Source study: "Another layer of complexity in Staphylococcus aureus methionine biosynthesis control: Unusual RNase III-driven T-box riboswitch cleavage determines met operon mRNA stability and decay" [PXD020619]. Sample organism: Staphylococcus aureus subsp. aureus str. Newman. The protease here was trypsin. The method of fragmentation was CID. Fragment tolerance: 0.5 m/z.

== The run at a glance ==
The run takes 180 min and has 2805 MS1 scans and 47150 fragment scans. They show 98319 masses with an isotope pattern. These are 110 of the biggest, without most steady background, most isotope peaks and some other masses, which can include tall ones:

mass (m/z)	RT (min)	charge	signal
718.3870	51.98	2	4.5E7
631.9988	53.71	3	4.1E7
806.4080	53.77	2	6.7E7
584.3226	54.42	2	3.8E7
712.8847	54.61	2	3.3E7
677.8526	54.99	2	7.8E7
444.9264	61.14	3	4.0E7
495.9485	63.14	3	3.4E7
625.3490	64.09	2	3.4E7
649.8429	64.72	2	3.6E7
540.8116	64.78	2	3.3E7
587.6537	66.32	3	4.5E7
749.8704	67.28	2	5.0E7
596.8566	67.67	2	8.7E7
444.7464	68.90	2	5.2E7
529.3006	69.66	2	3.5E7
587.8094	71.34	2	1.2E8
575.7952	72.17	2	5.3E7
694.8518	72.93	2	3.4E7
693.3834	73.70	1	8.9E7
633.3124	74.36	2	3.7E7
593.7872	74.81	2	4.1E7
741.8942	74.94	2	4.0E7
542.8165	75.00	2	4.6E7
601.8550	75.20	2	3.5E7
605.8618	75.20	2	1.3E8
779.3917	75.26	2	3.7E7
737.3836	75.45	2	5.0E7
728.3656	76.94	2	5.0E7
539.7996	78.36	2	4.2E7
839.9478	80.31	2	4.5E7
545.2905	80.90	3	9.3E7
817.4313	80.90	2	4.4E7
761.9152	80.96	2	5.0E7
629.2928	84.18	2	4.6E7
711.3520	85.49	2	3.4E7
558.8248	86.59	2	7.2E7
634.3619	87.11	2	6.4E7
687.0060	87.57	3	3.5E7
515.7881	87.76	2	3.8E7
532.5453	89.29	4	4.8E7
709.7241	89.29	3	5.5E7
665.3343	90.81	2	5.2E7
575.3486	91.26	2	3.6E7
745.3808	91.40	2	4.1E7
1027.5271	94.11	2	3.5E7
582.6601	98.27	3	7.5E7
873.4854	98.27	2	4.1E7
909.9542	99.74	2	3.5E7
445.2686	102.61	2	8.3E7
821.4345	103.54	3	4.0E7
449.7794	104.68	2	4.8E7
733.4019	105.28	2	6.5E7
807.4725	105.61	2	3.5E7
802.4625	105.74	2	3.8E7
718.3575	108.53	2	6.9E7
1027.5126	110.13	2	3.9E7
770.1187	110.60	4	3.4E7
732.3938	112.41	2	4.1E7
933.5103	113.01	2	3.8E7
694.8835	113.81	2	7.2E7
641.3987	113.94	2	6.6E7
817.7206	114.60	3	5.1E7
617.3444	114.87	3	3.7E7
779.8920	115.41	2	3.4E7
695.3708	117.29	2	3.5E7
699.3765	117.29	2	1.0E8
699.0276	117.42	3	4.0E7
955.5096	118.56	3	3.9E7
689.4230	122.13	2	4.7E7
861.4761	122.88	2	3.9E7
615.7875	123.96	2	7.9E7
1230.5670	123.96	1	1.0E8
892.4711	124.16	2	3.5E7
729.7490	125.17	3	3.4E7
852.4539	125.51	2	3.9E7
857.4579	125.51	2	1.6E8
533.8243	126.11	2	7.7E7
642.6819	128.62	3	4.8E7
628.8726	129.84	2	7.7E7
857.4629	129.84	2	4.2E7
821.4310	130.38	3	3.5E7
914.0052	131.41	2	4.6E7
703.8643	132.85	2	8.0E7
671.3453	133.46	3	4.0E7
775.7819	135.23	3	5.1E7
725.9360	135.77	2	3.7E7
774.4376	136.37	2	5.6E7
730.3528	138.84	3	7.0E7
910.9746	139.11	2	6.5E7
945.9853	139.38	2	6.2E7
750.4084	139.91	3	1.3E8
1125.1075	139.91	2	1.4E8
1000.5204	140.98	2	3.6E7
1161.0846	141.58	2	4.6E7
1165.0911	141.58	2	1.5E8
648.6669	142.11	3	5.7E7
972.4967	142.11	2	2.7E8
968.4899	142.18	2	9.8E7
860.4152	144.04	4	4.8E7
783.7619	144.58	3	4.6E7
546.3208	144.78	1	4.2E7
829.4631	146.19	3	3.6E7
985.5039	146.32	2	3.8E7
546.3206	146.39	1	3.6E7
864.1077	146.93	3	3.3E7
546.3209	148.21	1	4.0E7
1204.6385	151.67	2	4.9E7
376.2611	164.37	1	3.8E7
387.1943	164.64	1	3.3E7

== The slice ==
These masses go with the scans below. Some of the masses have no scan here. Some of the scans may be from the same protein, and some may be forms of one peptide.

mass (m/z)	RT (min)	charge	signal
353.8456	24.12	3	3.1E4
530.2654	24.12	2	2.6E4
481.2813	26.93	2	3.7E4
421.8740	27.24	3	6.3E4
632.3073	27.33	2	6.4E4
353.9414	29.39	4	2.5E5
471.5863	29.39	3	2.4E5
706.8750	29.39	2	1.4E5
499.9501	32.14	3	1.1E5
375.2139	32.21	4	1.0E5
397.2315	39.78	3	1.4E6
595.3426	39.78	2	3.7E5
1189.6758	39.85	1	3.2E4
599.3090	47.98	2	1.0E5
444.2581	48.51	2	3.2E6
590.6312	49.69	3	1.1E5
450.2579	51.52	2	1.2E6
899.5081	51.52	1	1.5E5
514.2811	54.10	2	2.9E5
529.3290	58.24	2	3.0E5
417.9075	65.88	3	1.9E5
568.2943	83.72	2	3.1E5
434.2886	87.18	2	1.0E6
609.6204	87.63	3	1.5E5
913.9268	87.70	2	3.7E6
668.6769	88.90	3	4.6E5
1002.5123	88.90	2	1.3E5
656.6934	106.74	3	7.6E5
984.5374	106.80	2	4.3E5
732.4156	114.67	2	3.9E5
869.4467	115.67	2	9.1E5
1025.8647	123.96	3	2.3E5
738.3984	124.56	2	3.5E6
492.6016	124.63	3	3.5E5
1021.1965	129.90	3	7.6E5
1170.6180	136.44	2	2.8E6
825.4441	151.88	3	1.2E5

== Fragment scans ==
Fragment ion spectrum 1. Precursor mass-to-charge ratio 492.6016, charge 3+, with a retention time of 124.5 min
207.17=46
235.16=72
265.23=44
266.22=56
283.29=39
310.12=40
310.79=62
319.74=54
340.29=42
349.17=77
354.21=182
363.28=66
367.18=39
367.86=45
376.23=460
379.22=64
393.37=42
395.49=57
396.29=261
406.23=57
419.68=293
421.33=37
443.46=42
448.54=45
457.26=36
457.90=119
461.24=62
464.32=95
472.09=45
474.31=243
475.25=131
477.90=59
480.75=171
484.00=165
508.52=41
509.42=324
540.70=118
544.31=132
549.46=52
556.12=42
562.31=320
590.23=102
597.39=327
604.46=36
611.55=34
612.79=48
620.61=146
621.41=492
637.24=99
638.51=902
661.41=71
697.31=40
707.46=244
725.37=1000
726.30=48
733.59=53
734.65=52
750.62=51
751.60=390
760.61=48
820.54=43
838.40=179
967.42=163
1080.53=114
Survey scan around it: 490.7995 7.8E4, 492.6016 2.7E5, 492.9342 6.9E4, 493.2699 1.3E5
Suggested sequence: FSPETYLELLQK[Label:13C(6)15N(2)]
Certainty: 0.99
Next best: -
Matched peaks: y2 (283.29) | y3 (396.29) | y4 (509.42) | y5 (638.51) | y5++ (319.74) | y6 (751.60) | y6++ (376.23) | y7++ (457.90) | y8++ (508.52) | y10++ (621.41) | b2 (235.16) | b4 (461.24) | b5 (562.31) | b6 (725.37) | b6++ (363.28) | b7 (838.40) | b7++ (419.68) | b8 (967.42) | b9 (1080.53) | b9++ (540.70) | b10++ (597.39) | b11++ (661.41) | y2-H2O (265.23) | y2-NH3 (266.22) | b5-H2O (544.31) | b6-H2O++ (354.21) | a2 (207.17) | b6 M+1 (726.30)

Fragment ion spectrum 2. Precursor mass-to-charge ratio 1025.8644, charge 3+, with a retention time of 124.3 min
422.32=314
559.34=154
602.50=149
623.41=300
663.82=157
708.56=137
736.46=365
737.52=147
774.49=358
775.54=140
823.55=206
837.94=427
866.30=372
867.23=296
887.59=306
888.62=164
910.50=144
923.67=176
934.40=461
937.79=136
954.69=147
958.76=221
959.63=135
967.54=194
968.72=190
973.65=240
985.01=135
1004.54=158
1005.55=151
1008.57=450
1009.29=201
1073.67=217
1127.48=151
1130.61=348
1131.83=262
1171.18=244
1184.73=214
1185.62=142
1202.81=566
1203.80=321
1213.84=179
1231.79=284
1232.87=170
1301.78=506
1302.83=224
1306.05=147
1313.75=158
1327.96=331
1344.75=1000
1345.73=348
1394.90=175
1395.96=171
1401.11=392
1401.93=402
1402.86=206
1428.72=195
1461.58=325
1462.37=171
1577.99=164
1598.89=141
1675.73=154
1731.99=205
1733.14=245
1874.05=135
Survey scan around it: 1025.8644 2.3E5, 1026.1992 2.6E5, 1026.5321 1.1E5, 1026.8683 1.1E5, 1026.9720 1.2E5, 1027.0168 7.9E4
Suggested sequence: R[Label:13C(6)15N(4)]DDIIISSGYTIGPFEVEDALTNHPAVK[Label:13C(6)15N(2)]
Certainty: 0.99
Next best: -
Matched peaks: y4 (422.32) | y5 (559.34) | y7 (774.49) | y8 (887.59) | y9 (958.76) | y10 (1073.67) | y12 (1301.78) | y14 (1577.99) | y15++ (837.94) | y16 (1731.99) | y16++ (866.30) | y18++ (973.65) | y21++ (1127.48) | b5 (623.41) | b6 (736.46) | b7 (823.55) | b8 (910.50) | b9 (967.54) | b10 (1130.61) | b11 (1231.79) | b12 (1344.75) | b13 (1401.93) | b17 (1874.05) | b17++ (937.79) | b24++ (1327.96) | b27++ (1461.58) | y11-H2O (1184.73) | b6 M+1 (737.52) | y7 M+1 (775.54) | y8 M+1 (888.62) | y9 M+1 (959.63) | b11 M+1 (1232.87) | y12 M+1 (1302.83) | b12 M+1 (1345.73) | b13 M+1 (1402.86) | y16 M+1 (1733.14)

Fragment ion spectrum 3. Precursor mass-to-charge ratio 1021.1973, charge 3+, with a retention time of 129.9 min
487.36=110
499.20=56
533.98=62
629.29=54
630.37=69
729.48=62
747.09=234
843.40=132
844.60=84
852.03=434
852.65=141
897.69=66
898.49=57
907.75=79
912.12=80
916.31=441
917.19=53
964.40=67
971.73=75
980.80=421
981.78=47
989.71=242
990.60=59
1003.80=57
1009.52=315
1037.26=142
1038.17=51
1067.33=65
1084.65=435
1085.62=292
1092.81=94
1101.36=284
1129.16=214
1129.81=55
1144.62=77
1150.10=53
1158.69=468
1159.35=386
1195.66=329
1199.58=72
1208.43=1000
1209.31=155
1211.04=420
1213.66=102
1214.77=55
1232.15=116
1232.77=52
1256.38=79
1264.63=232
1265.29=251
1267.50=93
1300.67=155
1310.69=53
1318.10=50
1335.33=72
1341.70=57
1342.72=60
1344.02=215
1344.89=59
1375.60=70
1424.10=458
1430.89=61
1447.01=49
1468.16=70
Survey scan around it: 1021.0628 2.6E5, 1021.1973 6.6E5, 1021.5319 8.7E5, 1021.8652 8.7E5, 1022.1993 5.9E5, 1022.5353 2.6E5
Suggested sequence: QSC[Carbamidomethyl]SAIVDQLEQPIR[Label:13C(6)15N(4)]LEPMNTFPVIR[Label:13C(6)15N(4)]
Certainty: 0.99
Next best: -
Matched peaks: y9 (1084.65) | y10 (1213.66) | y12++ (747.09) | y14++ (852.03) | y15++ (916.31) | y16++ (980.80) | y17++ (1037.26) | y18++ (1101.36) | y19++ (1158.69) | y20++ (1208.43) | y21++ (1264.63) | y22++ (1300.67) | y23++ (1344.02) | y24++ (1424.10) | b17++ (989.71) | b21++ (1211.04) | y10-H2O (1195.66) | b6-H2O (629.29) | b12-H2O (1341.70) | y9 M+1 (1085.62) | y10 M+1 (1214.77)

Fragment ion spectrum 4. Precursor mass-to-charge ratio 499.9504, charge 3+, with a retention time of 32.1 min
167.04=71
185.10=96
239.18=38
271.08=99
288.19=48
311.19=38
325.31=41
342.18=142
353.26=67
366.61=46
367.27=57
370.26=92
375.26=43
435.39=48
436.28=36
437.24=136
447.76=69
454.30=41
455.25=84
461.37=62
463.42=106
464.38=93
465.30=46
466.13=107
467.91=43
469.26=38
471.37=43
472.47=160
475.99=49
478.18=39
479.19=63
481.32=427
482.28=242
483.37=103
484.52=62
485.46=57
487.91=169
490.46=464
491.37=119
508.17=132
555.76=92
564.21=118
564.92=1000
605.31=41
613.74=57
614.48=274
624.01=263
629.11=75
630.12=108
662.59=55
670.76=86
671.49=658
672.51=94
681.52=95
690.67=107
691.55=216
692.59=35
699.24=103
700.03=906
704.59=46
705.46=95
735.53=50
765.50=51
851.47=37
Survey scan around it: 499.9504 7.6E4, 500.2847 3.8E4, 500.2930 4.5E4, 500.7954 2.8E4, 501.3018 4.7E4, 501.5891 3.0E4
Suggested sequence: VGNVLASHGLSK[Label:13C(6)15N(2)]GDK[Label:13C(6)15N(2)]
Certainty: 0.99
Next best: -
Matched peaks: y4 (463.42) | y10++ (508.17) | y11++ (564.92) | y12++ (614.48) | y13++ (671.49) | y14++ (700.03) | b3 (271.08) | b4 (370.26) | b4-NH3 (353.26)

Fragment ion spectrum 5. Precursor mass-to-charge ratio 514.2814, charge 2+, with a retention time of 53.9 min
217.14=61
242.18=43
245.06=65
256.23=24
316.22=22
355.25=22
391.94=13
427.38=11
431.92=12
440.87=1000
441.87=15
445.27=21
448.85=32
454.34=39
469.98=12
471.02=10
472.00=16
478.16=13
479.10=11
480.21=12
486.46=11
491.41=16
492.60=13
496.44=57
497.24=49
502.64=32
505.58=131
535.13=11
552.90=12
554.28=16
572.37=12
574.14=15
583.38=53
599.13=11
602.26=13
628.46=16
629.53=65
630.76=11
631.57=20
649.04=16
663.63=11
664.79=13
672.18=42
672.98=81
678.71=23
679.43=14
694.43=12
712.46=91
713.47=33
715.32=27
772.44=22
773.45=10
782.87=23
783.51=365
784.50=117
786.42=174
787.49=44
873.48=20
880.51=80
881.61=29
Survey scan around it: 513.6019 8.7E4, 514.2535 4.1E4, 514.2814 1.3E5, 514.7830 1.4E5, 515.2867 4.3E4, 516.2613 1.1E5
Suggested sequence: FPAEEVVTK[Label:13C(6)15N(2)]
Certainty: 0.99
Next best: -
Matched peaks: y2 (256.23) | y3 (355.25) | y4 (454.34) | y5 (583.38) | y6 (712.46) | y7 (783.51) | y8 (880.51) | y8++ (440.87) | b2 (245.06) | b3 (316.22) | b4 (445.27) | b7 (772.44) | a2 (217.14) | p-H2O++ (505.58) | y6 M+1 (713.47) | b7 M+1 (773.45) | y7 M+1 (784.50) | y8 M+1 (881.61)

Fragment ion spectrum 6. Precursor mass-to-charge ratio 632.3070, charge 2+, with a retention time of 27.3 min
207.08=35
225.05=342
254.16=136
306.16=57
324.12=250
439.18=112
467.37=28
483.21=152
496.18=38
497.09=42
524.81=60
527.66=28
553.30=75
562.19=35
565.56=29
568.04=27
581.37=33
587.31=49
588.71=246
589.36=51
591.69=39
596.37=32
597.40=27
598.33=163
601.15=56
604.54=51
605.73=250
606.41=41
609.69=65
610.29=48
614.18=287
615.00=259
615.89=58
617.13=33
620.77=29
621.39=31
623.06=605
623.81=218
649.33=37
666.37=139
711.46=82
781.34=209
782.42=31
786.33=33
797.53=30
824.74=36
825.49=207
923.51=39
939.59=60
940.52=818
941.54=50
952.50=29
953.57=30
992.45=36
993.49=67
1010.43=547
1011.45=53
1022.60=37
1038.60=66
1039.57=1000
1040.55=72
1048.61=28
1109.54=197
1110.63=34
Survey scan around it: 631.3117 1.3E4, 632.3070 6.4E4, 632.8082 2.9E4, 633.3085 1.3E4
Suggested sequence: SHVDNIDNDVK[Label:13C(6)15N(2)]
Certainty: 0.99
Next best: -
Matched peaks: y2 (254.16) | y4 (483.21) | y5 (598.33) | y6 (711.46) | y7 (825.49) | y8 (940.52) | y9 (1039.57) | y10++ (588.71) | b2 (225.05) | b3 (324.12) | b4 (439.18) | b5 (553.30) | b6 (666.37) | b7 (781.34) | b9 (1010.43) | b10 (1109.54) | y5-NH3 (581.37) | y8-NH3 (923.51) | y9-NH3 (1022.60) | b2-H2O (207.08) | b3-H2O (306.16) | b6-NH3 (649.33) | b9-H2O (992.45) | b9-NH3 (993.49) | p-H2O++ (623.06) | b7 M+1 (782.42) | y8 M+1 (941.54) | b9 M+1 (1011.45) | y9 M+1 (1040.55) | b10 M+1 (1110.63)

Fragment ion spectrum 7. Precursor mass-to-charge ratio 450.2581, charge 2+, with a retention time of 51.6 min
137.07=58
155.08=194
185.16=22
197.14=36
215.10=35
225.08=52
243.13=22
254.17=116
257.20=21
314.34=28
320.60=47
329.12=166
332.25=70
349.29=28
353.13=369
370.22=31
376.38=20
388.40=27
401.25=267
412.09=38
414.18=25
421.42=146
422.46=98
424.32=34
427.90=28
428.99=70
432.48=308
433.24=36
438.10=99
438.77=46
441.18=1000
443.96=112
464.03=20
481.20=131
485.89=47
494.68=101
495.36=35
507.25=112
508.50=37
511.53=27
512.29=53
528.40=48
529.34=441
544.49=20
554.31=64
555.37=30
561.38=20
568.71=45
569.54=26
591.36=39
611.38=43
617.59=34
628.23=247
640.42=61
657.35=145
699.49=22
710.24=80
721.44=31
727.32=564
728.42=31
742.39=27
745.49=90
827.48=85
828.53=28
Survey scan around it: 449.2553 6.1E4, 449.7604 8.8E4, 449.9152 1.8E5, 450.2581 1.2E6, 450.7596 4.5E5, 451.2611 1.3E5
Suggested sequence: ELQQFVK[Label:13C(6)15N(2)]
Certainty: 0.99
Next best: -
Matched peaks: y1 (155.08) | y2 (254.17) | y3 (401.25) | y4 (529.34) | y5 (657.35) | y5++ (329.12) | b2 (243.13) | b6 (745.49) | y1-H2O (137.07) | y4-NH3 (512.29) | y5-NH3 (640.42) | b2-H2O (225.08) | b3-H2O (353.13) | b4-H2O (481.20) | b5-H2O (628.23) | b6-H2O (727.32) | a2 (215.10) | p-H2O++ (441.18)

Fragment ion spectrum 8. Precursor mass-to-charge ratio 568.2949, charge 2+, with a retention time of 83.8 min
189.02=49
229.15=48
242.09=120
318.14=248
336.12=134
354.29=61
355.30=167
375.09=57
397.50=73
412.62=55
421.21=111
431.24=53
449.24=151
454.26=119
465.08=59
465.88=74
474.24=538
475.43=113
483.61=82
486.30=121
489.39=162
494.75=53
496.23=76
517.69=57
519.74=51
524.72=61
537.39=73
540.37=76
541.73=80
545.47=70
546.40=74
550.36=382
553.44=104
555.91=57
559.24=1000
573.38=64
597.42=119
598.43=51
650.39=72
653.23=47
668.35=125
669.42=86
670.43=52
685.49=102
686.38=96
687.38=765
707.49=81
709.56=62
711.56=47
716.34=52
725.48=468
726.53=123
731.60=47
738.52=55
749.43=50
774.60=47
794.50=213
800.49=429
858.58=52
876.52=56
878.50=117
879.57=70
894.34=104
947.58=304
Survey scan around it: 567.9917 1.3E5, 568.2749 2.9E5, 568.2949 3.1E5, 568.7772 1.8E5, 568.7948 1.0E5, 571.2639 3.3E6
Suggested sequence: STFINSMIGR[Label:13C(6)15N(4)]
Certainty: 0.99
Next best: -
Matched peaks: y2 (242.09) | y3 (355.30) | y4 (486.30) | y5 (573.38) | y6 (687.38) | y7 (800.49) | y8 (947.58) | y8++ (474.24) | b2 (189.02) | b3 (336.12) | b4 (449.24) | b6 (650.39) | b8 (894.34) | b3-H2O (318.14) | b4-H2O (431.24) | b8-H2O (876.52) | a4 (421.21) | p-H2O++ (559.24)

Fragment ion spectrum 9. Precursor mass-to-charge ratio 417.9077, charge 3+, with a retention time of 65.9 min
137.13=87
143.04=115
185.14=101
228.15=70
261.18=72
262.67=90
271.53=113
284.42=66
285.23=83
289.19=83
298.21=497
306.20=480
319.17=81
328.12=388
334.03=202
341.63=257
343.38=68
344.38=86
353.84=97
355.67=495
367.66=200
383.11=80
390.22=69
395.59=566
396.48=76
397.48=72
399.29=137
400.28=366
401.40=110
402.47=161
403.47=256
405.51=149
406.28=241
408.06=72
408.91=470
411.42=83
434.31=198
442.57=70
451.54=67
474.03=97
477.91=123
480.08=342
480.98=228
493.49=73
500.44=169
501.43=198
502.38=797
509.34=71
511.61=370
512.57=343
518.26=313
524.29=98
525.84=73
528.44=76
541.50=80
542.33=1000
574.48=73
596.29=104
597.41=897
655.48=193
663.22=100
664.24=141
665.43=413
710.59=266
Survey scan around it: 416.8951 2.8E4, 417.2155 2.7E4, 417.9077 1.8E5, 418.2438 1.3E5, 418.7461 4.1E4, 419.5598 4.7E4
Suggested sequence: K[Label:13C(6)15N(2)]PSLYLEDLR[Label:13C(6)15N(4)]
Certainty: 0.98
Next best: -
Matched peaks: y1 (185.14) | y2 (298.21) | y4 (542.33) | y5 (655.48) | y5++ (328.12) | b4 (434.31) | b5 (597.41) | b6 (710.59) | b6++ (355.67) | b8++ (477.91) | y4-H2O (524.29) | b7-H2O++ (411.42)

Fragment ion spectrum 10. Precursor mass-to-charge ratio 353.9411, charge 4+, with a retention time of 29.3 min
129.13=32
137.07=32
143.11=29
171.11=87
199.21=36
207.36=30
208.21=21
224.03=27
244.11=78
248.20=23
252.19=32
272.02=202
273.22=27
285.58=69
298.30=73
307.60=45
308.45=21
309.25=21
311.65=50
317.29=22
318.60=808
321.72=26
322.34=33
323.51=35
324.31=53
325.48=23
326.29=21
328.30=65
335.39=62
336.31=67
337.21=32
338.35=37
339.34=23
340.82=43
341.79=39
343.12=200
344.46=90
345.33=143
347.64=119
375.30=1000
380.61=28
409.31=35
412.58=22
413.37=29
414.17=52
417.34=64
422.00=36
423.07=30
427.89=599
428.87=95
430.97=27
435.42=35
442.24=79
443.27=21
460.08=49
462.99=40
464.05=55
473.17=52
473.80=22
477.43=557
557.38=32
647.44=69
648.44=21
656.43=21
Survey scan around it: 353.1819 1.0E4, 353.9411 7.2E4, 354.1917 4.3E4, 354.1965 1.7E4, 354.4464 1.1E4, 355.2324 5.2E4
Suggested sequence: EC[Carbamidomethyl]AVVAK[Label:13C(6)15N(2)]PHDIR[Label:13C(6)15N(4)]
Certainty: 0.98
Next best: -
Matched peaks: y2 (298.30) | y3 (413.37) | y5 (647.44) | y7++ (427.89) | y8++ (477.43) | y8+++ (318.60) | b2-H2O (272.02) | b3-H2O (343.12) | y5 M+1 (648.44)

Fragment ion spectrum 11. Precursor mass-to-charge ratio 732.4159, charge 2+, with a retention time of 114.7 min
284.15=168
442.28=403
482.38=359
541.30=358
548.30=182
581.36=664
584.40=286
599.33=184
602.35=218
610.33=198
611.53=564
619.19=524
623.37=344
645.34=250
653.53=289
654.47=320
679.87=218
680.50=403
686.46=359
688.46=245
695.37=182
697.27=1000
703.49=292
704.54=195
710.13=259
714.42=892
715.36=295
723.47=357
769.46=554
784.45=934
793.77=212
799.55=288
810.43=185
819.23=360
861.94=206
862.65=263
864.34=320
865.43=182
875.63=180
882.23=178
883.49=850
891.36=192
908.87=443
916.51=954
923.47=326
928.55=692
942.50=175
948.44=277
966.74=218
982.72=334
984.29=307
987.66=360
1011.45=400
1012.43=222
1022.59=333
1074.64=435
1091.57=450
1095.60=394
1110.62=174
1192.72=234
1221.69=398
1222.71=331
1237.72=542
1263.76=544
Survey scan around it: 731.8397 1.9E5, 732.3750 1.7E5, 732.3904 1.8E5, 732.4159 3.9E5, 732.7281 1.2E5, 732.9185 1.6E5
Suggested sequence: SIATYELYIAALK[Label:13C(6)15N(2)]
Certainty: 0.99
Next best: -
Matched peaks: y6 (686.46) | y7 (799.55) | y8 (928.55) | y9 (1091.57) | y10 (1192.72) | y11 (1263.76) | b8-H2O (923.47) | p-H2O++ (723.47)

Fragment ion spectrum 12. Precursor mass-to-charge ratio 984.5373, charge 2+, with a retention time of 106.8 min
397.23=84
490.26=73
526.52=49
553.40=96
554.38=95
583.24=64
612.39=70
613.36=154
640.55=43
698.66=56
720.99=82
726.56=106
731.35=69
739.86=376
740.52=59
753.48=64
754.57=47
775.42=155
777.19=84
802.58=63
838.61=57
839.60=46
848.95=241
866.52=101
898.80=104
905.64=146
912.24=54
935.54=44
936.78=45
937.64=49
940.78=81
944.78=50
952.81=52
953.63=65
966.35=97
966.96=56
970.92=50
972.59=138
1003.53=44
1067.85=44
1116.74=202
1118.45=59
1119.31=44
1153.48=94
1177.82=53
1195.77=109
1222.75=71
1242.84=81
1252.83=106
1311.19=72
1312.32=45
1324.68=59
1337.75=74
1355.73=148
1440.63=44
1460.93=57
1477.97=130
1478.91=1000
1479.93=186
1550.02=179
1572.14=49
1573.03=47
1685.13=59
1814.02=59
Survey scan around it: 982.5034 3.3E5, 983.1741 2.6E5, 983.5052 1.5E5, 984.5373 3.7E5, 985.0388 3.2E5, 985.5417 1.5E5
Suggested sequence: SALFAPEK[Label:13C(6)15N(2)]YNIISEIEK[Label:13C(6)15N(2)]
Certainty: 0.99
Next best: -
Matched peaks: y3 (397.23) | y4 (526.52) | y5 (613.36) | y6 (726.56) | y8 (953.63) | y9 (1116.74) | y10 (1252.83) | y12 (1478.91) | y12++ (739.86) | y13 (1550.02) | y13++ (775.42) | y14++ (848.95) | y15++ (905.64) | b5 (490.26) | b11 (1242.84) | b12 (1355.73) | b14 (1572.14) | b15 (1685.13) | b16 (1814.02) | y8-H2O (935.54) | y12-H2O (1460.93) | b12-H2O (1337.75) | y12 M+1 (1479.93) | b14 M+1 (1573.03)

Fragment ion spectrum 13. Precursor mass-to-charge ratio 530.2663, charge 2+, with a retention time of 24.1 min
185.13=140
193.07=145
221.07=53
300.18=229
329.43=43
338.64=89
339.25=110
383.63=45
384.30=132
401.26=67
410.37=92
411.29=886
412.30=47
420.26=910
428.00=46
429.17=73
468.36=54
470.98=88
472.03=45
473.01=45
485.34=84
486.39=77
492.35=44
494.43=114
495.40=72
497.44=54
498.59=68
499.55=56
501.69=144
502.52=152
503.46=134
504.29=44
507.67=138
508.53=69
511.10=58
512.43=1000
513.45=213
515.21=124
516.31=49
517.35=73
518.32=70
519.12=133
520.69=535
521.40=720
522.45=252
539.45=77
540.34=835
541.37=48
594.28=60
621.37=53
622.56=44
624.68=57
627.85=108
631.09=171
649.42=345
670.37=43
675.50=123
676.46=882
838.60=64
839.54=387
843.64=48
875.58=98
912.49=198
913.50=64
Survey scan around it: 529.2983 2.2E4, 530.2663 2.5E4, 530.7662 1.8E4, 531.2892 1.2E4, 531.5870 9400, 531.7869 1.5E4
Suggested sequence: GYYK[Label:13C(6)15N(2)]EPER[Label:13C(6)15N(4)]
Certainty: 0.99
Next best: -
Matched peaks: y1 (185.13) | y3 (411.29) | y4 (540.34) | y5 (676.46) | y6 (839.54) | y6++ (420.26) | b2 (221.07) | b3 (384.30) | b5 (649.42) | b7 (875.58) | a2 (193.07) | a4 (492.35) | a5 (621.37) | p-H2O++ (521.40) | y3 M+1 (412.30) | y4 M+1 (541.37)

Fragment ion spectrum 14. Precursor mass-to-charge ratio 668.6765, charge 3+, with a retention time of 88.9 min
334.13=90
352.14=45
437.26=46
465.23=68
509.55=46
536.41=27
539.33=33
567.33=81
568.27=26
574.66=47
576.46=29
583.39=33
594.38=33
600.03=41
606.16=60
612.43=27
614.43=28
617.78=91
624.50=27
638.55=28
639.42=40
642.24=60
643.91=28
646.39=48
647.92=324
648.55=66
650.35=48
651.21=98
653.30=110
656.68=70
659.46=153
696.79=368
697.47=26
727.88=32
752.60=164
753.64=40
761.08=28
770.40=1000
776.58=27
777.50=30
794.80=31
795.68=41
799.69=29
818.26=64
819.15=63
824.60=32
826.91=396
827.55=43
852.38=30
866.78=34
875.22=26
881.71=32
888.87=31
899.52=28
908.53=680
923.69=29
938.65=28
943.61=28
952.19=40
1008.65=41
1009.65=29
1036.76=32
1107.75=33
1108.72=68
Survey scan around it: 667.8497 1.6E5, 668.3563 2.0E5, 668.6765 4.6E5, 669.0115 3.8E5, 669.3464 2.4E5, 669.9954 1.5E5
Suggested sequence: TSYLFSATDNIENNIK[Label:13C(6)15N(2)]R[Label:13C(6)15N(4)]
Certainty: 0.99
Next best: -
Matched peaks: y9++ (567.33) | y10++ (617.78) | y11++ (653.30) | y12++ (696.79) | y14++ (826.91) | y15++ (908.53) | b3 (352.14) | b4 (465.23) | b5 (612.43) | b3-H2O (334.13) | b7 or y13++ (770.40)

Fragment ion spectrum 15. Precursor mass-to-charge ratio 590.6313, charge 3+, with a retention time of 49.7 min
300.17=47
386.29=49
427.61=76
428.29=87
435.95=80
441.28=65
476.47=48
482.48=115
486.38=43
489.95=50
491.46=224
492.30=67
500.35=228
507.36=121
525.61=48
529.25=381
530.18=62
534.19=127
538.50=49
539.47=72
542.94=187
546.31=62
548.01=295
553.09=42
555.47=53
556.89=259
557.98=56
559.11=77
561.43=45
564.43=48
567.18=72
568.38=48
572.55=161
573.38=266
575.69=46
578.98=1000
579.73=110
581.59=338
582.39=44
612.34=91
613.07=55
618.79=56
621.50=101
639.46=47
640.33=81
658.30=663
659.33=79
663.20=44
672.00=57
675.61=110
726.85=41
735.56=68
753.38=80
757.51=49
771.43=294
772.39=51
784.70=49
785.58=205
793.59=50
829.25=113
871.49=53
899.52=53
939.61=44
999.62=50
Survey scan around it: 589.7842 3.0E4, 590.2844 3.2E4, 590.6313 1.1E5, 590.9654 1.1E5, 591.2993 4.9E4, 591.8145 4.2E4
Suggested sequence: QK[Label:13C(6)15N(2)]LDTYNQLETQDR[Label:13C(6)15N(4)]
Certainty: 0.99
Next best: -
Matched peaks: y2 (300.17) | y3 (428.29) | y4 (529.25) | y5 (658.30) | y6 (771.43) | y7 (899.52) | y8++ (507.36) | y10++ (639.46) | b6 (757.51) | b7 (871.49) | b8 (999.62) | b8++ (500.35) | b9++ (556.89) | b10++ (621.50) | b11++ (672.00) | b13++ (793.59) | y5-H2O (640.33) | b8-H2O++ (491.46) | b10-H2O++ (612.34) | b9-H2O++ or y13+++ (548.01) | y12++ or y6-H2O (753.38) | y4 M+1 (530.18) | y5 M+1 (659.33) | y6 M+1 (772.39)

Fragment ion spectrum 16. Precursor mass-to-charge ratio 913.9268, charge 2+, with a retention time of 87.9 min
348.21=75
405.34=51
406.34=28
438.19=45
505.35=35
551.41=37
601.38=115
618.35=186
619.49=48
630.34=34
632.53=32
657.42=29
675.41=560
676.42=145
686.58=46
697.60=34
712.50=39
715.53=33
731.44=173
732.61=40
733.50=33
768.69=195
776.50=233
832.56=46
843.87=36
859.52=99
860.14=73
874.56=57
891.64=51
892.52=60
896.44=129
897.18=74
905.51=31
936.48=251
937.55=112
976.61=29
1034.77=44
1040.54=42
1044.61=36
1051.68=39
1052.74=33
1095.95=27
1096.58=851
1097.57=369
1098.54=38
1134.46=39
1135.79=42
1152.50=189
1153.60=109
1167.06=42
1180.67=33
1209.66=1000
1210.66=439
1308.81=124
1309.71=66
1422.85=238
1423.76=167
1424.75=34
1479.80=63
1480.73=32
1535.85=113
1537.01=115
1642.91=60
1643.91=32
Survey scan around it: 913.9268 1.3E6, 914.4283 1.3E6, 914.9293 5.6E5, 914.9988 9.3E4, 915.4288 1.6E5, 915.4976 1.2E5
Suggested sequence: YQINVLC[Carbamidomethyl]C[Carbamidomethyl]TPTEYR[Label:13C(6)15N(4)]
Certainty: 0.99
Next best: -
Matched peaks: y2 (348.21) | y5 (675.41) | y6 (776.50) | y7 (936.48) | y8 (1096.58) | y9 (1209.66) | y10 (1308.81) | y11 (1422.85) | y12 (1535.85) | y12++ (768.69) | y13++ (832.56) | b3 (405.34) | b5 (618.35) | b6 (731.44) | b7 (891.64) | b8 (1051.68) | b9 (1152.50) | b12 (1479.80) | b13 (1642.91) | y5-H2O (657.42) | b5-NH3 (601.38) | b7-NH3 (874.56) | b5 M+1 (619.49) | y5 M+1 (676.42) | b6 M+1 (732.61) | y7 M+1 (937.55) | y8 M+1 (1097.57) | b9 M+1 (1153.60) | y9 M+1 (1210.66) | y10 M+1 (1309.71) | y11 M+1 (1423.76) | b12 M+1 (1480.73) | y12 M+1 (1537.01) | b13 M+1 (1643.91)

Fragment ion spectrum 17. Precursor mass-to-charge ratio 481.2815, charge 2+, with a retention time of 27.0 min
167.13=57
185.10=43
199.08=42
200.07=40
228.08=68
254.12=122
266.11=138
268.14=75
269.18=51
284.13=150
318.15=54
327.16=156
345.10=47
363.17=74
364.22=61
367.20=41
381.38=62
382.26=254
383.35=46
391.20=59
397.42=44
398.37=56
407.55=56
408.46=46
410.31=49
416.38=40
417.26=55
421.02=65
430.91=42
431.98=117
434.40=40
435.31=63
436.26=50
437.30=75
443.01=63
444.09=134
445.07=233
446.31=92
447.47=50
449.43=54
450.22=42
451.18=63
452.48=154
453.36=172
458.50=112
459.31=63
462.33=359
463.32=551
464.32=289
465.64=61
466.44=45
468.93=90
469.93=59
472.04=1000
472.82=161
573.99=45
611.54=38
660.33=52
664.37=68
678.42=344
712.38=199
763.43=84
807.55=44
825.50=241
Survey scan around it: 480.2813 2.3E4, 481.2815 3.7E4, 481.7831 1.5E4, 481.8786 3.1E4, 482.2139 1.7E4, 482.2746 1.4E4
Suggested sequence: K[Label:13C(6)15N(2)]IAELDEK[Label:13C(6)15N(2)]
Certainty: 0.99
Next best: -
Matched peaks: y2 (284.13) | y6 (712.38) | y7 (825.50) | b6 (678.42) | y2-H2O (266.11) | y3-NH3 (382.26) | b6-H2O (660.33) | p-H2O++ (472.04) | y3-NH3 M+1 (383.35)

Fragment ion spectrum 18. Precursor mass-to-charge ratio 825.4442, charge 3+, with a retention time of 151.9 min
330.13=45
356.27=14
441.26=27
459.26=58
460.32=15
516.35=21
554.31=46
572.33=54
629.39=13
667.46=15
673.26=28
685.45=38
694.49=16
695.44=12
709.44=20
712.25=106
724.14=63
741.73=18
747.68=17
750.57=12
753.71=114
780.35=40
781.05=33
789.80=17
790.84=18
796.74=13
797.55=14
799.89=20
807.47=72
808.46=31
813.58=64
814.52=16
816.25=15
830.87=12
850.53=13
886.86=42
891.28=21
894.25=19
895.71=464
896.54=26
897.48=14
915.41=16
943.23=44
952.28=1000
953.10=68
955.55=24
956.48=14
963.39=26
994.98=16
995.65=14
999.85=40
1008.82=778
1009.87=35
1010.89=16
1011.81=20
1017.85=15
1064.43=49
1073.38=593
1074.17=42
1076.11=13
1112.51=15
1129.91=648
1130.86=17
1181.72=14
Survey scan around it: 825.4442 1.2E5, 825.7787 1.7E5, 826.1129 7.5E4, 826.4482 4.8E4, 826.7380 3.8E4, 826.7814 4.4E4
Suggested sequence: SELEIIETLTEVVNQIIHEEK[Label:13C(6)15N(2)]
Certainty: 0.90
Next best: -
Matched peaks: y12++ (724.14) | y15++ (895.71) | y16++ (952.28) | y17++ (1008.82) | y18++ (1073.38) | y19++ (1129.91) | y19+++ (753.71) | b3 (330.13) | b4 (459.26) | b5 (572.33) | b6 (685.45) | b4-H2O (441.26) | b4 M+1 (460.32)

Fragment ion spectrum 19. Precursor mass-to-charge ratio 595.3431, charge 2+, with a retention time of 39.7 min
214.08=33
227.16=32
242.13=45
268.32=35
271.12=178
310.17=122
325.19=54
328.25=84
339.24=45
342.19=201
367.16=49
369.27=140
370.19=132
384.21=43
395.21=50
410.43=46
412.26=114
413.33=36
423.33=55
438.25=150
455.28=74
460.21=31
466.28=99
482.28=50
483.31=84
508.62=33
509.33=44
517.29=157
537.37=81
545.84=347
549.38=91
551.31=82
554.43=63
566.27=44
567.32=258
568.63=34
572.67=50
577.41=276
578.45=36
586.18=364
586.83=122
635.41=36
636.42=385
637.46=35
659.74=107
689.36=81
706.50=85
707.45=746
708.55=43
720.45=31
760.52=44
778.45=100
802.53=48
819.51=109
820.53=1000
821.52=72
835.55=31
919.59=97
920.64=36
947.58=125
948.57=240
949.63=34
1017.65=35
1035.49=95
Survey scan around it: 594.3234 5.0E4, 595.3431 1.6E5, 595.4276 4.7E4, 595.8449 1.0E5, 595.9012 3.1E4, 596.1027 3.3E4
Against scan 4, the neutral mass is about 308.16 Da lighter. The peaks in common include that scan's b3. Shifted by that mass, divided by the ion's charge: that scan's y13++ to 517.29 (y10++ here), y14++ to 545.84 (y11++ here).
Suggested sequence: VGNVLASHGLSK[Label:13C(6)15N(2)]
Certainty: 0.99
Next best: -
Matched peaks: y2 (242.13) | y4 (412.26) | y5 (549.38) | y6 (636.42) | y7 (707.45) | y8 (820.53) | y9 (919.59) | y10++ (517.29) | y11++ (545.84) | b3 (271.12) | b5 (483.31) | b6 (554.43) | b8 (778.45) | b9 (835.55) | b10 (948.57) | b11 (1035.49) | y4-NH3 (395.21) | y7-H2O (689.36) | y8-H2O (802.53) | b5-NH3 (466.28) | b6-NH3 (537.37) | b8-H2O (760.52) | b11-H2O (1017.65) | a4 (342.19) | a5 (455.28) | p-H2O++ (586.18) | y4 M+1 (413.33) | y6 M+1 (637.46) | y7 M+1 (708.55) | y8 M+1 (821.52) | b10 M+1 (949.63)

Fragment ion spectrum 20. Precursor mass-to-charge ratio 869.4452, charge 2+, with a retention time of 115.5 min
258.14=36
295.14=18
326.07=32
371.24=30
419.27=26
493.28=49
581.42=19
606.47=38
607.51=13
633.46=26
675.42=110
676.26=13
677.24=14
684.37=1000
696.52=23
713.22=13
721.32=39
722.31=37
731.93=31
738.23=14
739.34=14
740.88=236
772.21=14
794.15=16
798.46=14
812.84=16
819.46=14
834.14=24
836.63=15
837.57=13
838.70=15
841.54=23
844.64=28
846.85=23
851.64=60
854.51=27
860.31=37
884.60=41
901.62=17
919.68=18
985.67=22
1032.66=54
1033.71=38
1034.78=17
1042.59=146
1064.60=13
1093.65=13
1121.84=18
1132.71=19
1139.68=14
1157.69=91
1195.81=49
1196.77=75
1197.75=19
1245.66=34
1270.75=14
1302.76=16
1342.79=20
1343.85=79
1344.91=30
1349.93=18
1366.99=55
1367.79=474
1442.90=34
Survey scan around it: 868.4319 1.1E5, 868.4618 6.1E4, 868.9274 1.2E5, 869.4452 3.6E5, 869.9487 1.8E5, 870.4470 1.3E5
Suggested sequence: AWIPIDGTYDLGPGPR[Label:13C(6)15N(4)]
Certainty: 0.99
Next best: -
Matched peaks: y6 (606.47) | y7 (721.32) | y8 (884.60) | y9 (985.67) | y10 (1042.59) | y11 (1157.69) | y13 (1367.79) | y13++ (684.37) | y14++ (740.88) | y15++ (834.14) | b2 (258.14) | b3 (371.24) | b6 (696.52) | b8 (854.51) | b11 (1245.66) | y4-NH3 (419.27) | y13-H2O++ (675.42) | y14-H2O++ (731.93) | y6 M+1 (607.51)

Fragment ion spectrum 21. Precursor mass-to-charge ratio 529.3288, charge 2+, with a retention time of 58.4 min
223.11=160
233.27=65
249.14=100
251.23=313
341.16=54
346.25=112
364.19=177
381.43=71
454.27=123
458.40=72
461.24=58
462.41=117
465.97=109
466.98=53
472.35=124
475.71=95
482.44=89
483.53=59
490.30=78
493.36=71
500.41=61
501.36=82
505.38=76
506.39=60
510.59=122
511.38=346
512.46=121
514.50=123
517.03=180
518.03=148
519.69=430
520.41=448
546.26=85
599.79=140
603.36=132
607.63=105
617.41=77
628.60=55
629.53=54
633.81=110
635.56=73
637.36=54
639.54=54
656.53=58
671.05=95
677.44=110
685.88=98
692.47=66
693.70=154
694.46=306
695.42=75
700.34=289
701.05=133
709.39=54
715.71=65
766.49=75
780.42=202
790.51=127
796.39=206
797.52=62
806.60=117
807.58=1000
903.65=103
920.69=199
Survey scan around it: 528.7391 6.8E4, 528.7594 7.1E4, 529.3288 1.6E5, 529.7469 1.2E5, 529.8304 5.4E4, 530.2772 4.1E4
Suggested sequence: HLISPELIK[Label:13C(6)15N(2)]
Certainty: 0.99
Next best: -
Matched peaks: y3 (381.43) | y6 (694.46) | y7 (807.58) | y8 (920.69) | b2 (251.23) | b6 (677.44) | b7 (790.51) | y4-NH3 (493.36) | b2-H2O (233.27) | b3-H2O (346.25) | b8 or y8-NH3 (903.65) | p-H2O++ (520.41) | y6 M+1 (695.42)

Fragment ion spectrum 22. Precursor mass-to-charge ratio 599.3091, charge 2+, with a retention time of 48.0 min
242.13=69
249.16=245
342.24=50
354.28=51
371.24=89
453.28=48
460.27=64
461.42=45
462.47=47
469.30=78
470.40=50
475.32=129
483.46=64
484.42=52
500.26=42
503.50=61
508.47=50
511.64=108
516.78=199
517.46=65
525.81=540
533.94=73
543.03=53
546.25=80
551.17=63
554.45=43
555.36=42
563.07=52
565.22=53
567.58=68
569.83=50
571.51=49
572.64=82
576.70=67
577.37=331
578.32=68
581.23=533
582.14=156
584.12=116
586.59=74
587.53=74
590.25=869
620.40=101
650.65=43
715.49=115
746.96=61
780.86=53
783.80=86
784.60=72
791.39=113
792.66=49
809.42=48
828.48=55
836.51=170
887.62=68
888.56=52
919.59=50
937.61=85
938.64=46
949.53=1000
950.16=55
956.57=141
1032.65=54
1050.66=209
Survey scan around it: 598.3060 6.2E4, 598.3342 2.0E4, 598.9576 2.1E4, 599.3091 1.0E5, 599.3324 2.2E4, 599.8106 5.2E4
Suggested sequence: LQQIHSEITE
Certainty: 0.99
Next best: -
Matched peaks: y2 (249.16) | y6 (715.49) | y7 (828.48) | y8 (956.57) | b2 (242.13) | b4 (483.46) | b5 (620.40) | b7 (836.51) | b8 (949.53) | b8++ (475.32) | b9 (1050.66) | b9++ (525.81) | b9-H2O (1032.65) | a3 (342.24) | p-H2O++ (590.25)

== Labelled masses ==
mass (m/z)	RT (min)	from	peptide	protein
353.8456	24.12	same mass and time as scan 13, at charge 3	GYYK[Label:13C(6)15N(2)]EPER[Label:13C(6)15N(4)]	Putative long chain fatty acid-CoA ligase VraA (A0A0H3KAL4)
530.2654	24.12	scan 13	GYYK[Label:13C(6)15N(2)]EPER[Label:13C(6)15N(4)]	Putative long chain fatty acid-CoA ligase VraA (A0A0H3KAL4)
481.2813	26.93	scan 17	K[Label:13C(6)15N(2)]IAELDEK[Label:13C(6)15N(2)]	Uncharacterized protein (A0A0H3KFP6)
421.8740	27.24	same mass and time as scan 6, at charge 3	SHVDNIDNDVK[Label:13C(6)15N(2)]	Uncharacterized protein (A0A0H3KFP6)
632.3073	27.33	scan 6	SHVDNIDNDVK[Label:13C(6)15N(2)]	Uncharacterized protein (A0A0H3KFP6)
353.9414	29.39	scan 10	EC[Carbamidomethyl]AVVAK[Label:13C(6)15N(2)]PHDIR[Label:13C(6)15N(4)]	Putative long chain fatty acid-CoA ligase VraA (A0A0H3KAL4)
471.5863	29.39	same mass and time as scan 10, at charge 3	EC[Carbamidomethyl]AVVAK[Label:13C(6)15N(2)]PHDIR[Label:13C(6)15N(4)]	Putative long chain fatty acid-CoA ligase VraA (A0A0H3KAL4)
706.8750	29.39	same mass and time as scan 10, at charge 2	EC[Carbamidomethyl]AVVAK[Label:13C(6)15N(2)]PHDIR[Label:13C(6)15N(4)]	Putative long chain fatty acid-CoA ligase VraA (A0A0H3KAL4)
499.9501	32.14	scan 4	VGNVLASHGLSK[Label:13C(6)15N(2)]GDK[Label:13C(6)15N(2)]	Putative long chain fatty acid-CoA ligase VraA (A0A0H3KAL4)
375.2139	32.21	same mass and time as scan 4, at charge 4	VGNVLASHGLSK[Label:13C(6)15N(2)]GDK[Label:13C(6)15N(2)]	Putative long chain fatty acid-CoA ligase VraA (A0A0H3KAL4)
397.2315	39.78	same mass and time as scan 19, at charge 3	VGNVLASHGLSK[Label:13C(6)15N(2)]	Putative long chain fatty acid-CoA ligase VraA (A0A0H3KAL4)
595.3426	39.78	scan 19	VGNVLASHGLSK[Label:13C(6)15N(2)]	Putative long chain fatty acid-CoA ligase VraA (A0A0H3KAL4)
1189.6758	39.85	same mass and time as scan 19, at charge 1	VGNVLASHGLSK[Label:13C(6)15N(2)]	Putative long chain fatty acid-CoA ligase VraA (A0A0H3KAL4)
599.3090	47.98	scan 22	LQQIHSEITE	Uncharacterized protein (A0A0H3KAI5)
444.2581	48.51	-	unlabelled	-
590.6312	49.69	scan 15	QK[Label:13C(6)15N(2)]LDTYNQLETQDR[Label:13C(6)15N(4)]	mcsB
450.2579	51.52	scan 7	ELQQFVK[Label:13C(6)15N(2)]	Putative long chain fatty acid-CoA ligase VraA (A0A0H3KAL4)
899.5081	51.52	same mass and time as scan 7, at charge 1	ELQQFVK[Label:13C(6)15N(2)]	Putative long chain fatty acid-CoA ligase VraA (A0A0H3KAL4)
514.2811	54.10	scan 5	FPAEEVVTK[Label:13C(6)15N(2)]	ligA
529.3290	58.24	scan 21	HLISPELIK[Label:13C(6)15N(2)]	mcsB
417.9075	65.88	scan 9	K[Label:13C(6)15N(2)]PSLYLEDLR[Label:13C(6)15N(4)]	Uncharacterized protein (A0A0H3KAI5)
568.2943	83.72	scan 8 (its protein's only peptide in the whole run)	STFINSMIGR[Label:13C(6)15N(4)]	engB (rests on one peptide)
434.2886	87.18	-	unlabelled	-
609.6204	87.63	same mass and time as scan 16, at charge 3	YQINVLC[Carbamidomethyl]C[Carbamidomethyl]TPTEYR[Label:13C(6)15N(4)]	Putative long chain fatty acid-CoA ligase VraA (A0A0H3KAL4)
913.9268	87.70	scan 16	YQINVLC[Carbamidomethyl]C[Carbamidomethyl]TPTEYR[Label:13C(6)15N(4)]	Putative long chain fatty acid-CoA ligase VraA (A0A0H3KAL4)
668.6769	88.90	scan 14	TSYLFSATDNIENNIK[Label:13C(6)15N(2)]R[Label:13C(6)15N(4)]	Peptidase M16 family protein (A0A0H3K8A8)
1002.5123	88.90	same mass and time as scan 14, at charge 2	TSYLFSATDNIENNIK[Label:13C(6)15N(2)]R[Label:13C(6)15N(4)]	Peptidase M16 family protein (A0A0H3K8A8)
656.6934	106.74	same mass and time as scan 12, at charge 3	SALFAPEK[Label:13C(6)15N(2)]YNIISEIEK[Label:13C(6)15N(2)]	Putative long chain fatty acid-CoA ligase VraA (A0A0H3KAL4)
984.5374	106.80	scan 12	SALFAPEK[Label:13C(6)15N(2)]YNIISEIEK[Label:13C(6)15N(2)]	Putative long chain fatty acid-CoA ligase VraA (A0A0H3KAL4)
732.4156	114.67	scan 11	SIATYELYIAALK[Label:13C(6)15N(2)]	Putative long chain fatty acid-CoA ligase VraA (A0A0H3KAL4)
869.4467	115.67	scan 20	AWIPIDGTYDLGPGPR[Label:13C(6)15N(4)]	sdhB
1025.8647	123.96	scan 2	R[Label:13C(6)15N(4)]DDIIISSGYTIGPFEVEDALTNHPAVK[Label:13C(6)15N(2)]	Putative long chain fatty acid-CoA ligase VraA (A0A0H3KAL4)
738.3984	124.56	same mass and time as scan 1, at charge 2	FSPETYLELLQK[Label:13C(6)15N(2)]	Putative long chain fatty acid-CoA ligase VraA (A0A0H3KAL4)
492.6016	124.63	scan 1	FSPETYLELLQK[Label:13C(6)15N(2)]	Putative long chain fatty acid-CoA ligase VraA (A0A0H3KAL4)
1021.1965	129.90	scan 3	QSC[Carbamidomethyl]SAIVDQLEQPIR[Label:13C(6)15N(4)]LEPMNTFPVIR[Label:13C(6)15N(4)]	sdhB
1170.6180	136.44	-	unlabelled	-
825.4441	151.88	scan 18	SELEIIETLTEVVNQIIHEEK[Label:13C(6)15N(2)]	mcsB

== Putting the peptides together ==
- Scans 1, 2, 4, 7, 10, 11, 12, 13, 16 and 19: 10 peptides of Putative long chain fatty acid-CoA ligase VraA (NWMN_2506, A0A0H3KAL4). These scans cover residues 11-27, 61-75, 83-95, 255-280, 387-394, 424-463 and 486-492 of its 539 residues.
- Scans 3 and 20: 2 peptides of succinate dehydrogenase (sdhB, A0A0H3KFW0). These scans cover residues 98-123 and 141-156 of its 271 residues.
- Scans 6 and 17: 2 peptides of Uncharacterized protein (NWMN_0958, A0A0H3KFP6). These scans cover residues 50-57 and 110-120 of its 208 residues.
- Scans 9 and 22: 2 peptides of Uncharacterized protein (NWMN_2405, A0A0H3KAI5). These scans cover residues 6-15 and 221-230 of its 230 residues.
- Scans 15, 18 and 21: 3 peptides of Protein-arginine kinase (mcsB, A0A0H3KEK5). These scans cover residues 83-91, 223-243 and 247-260 of its 336 residues.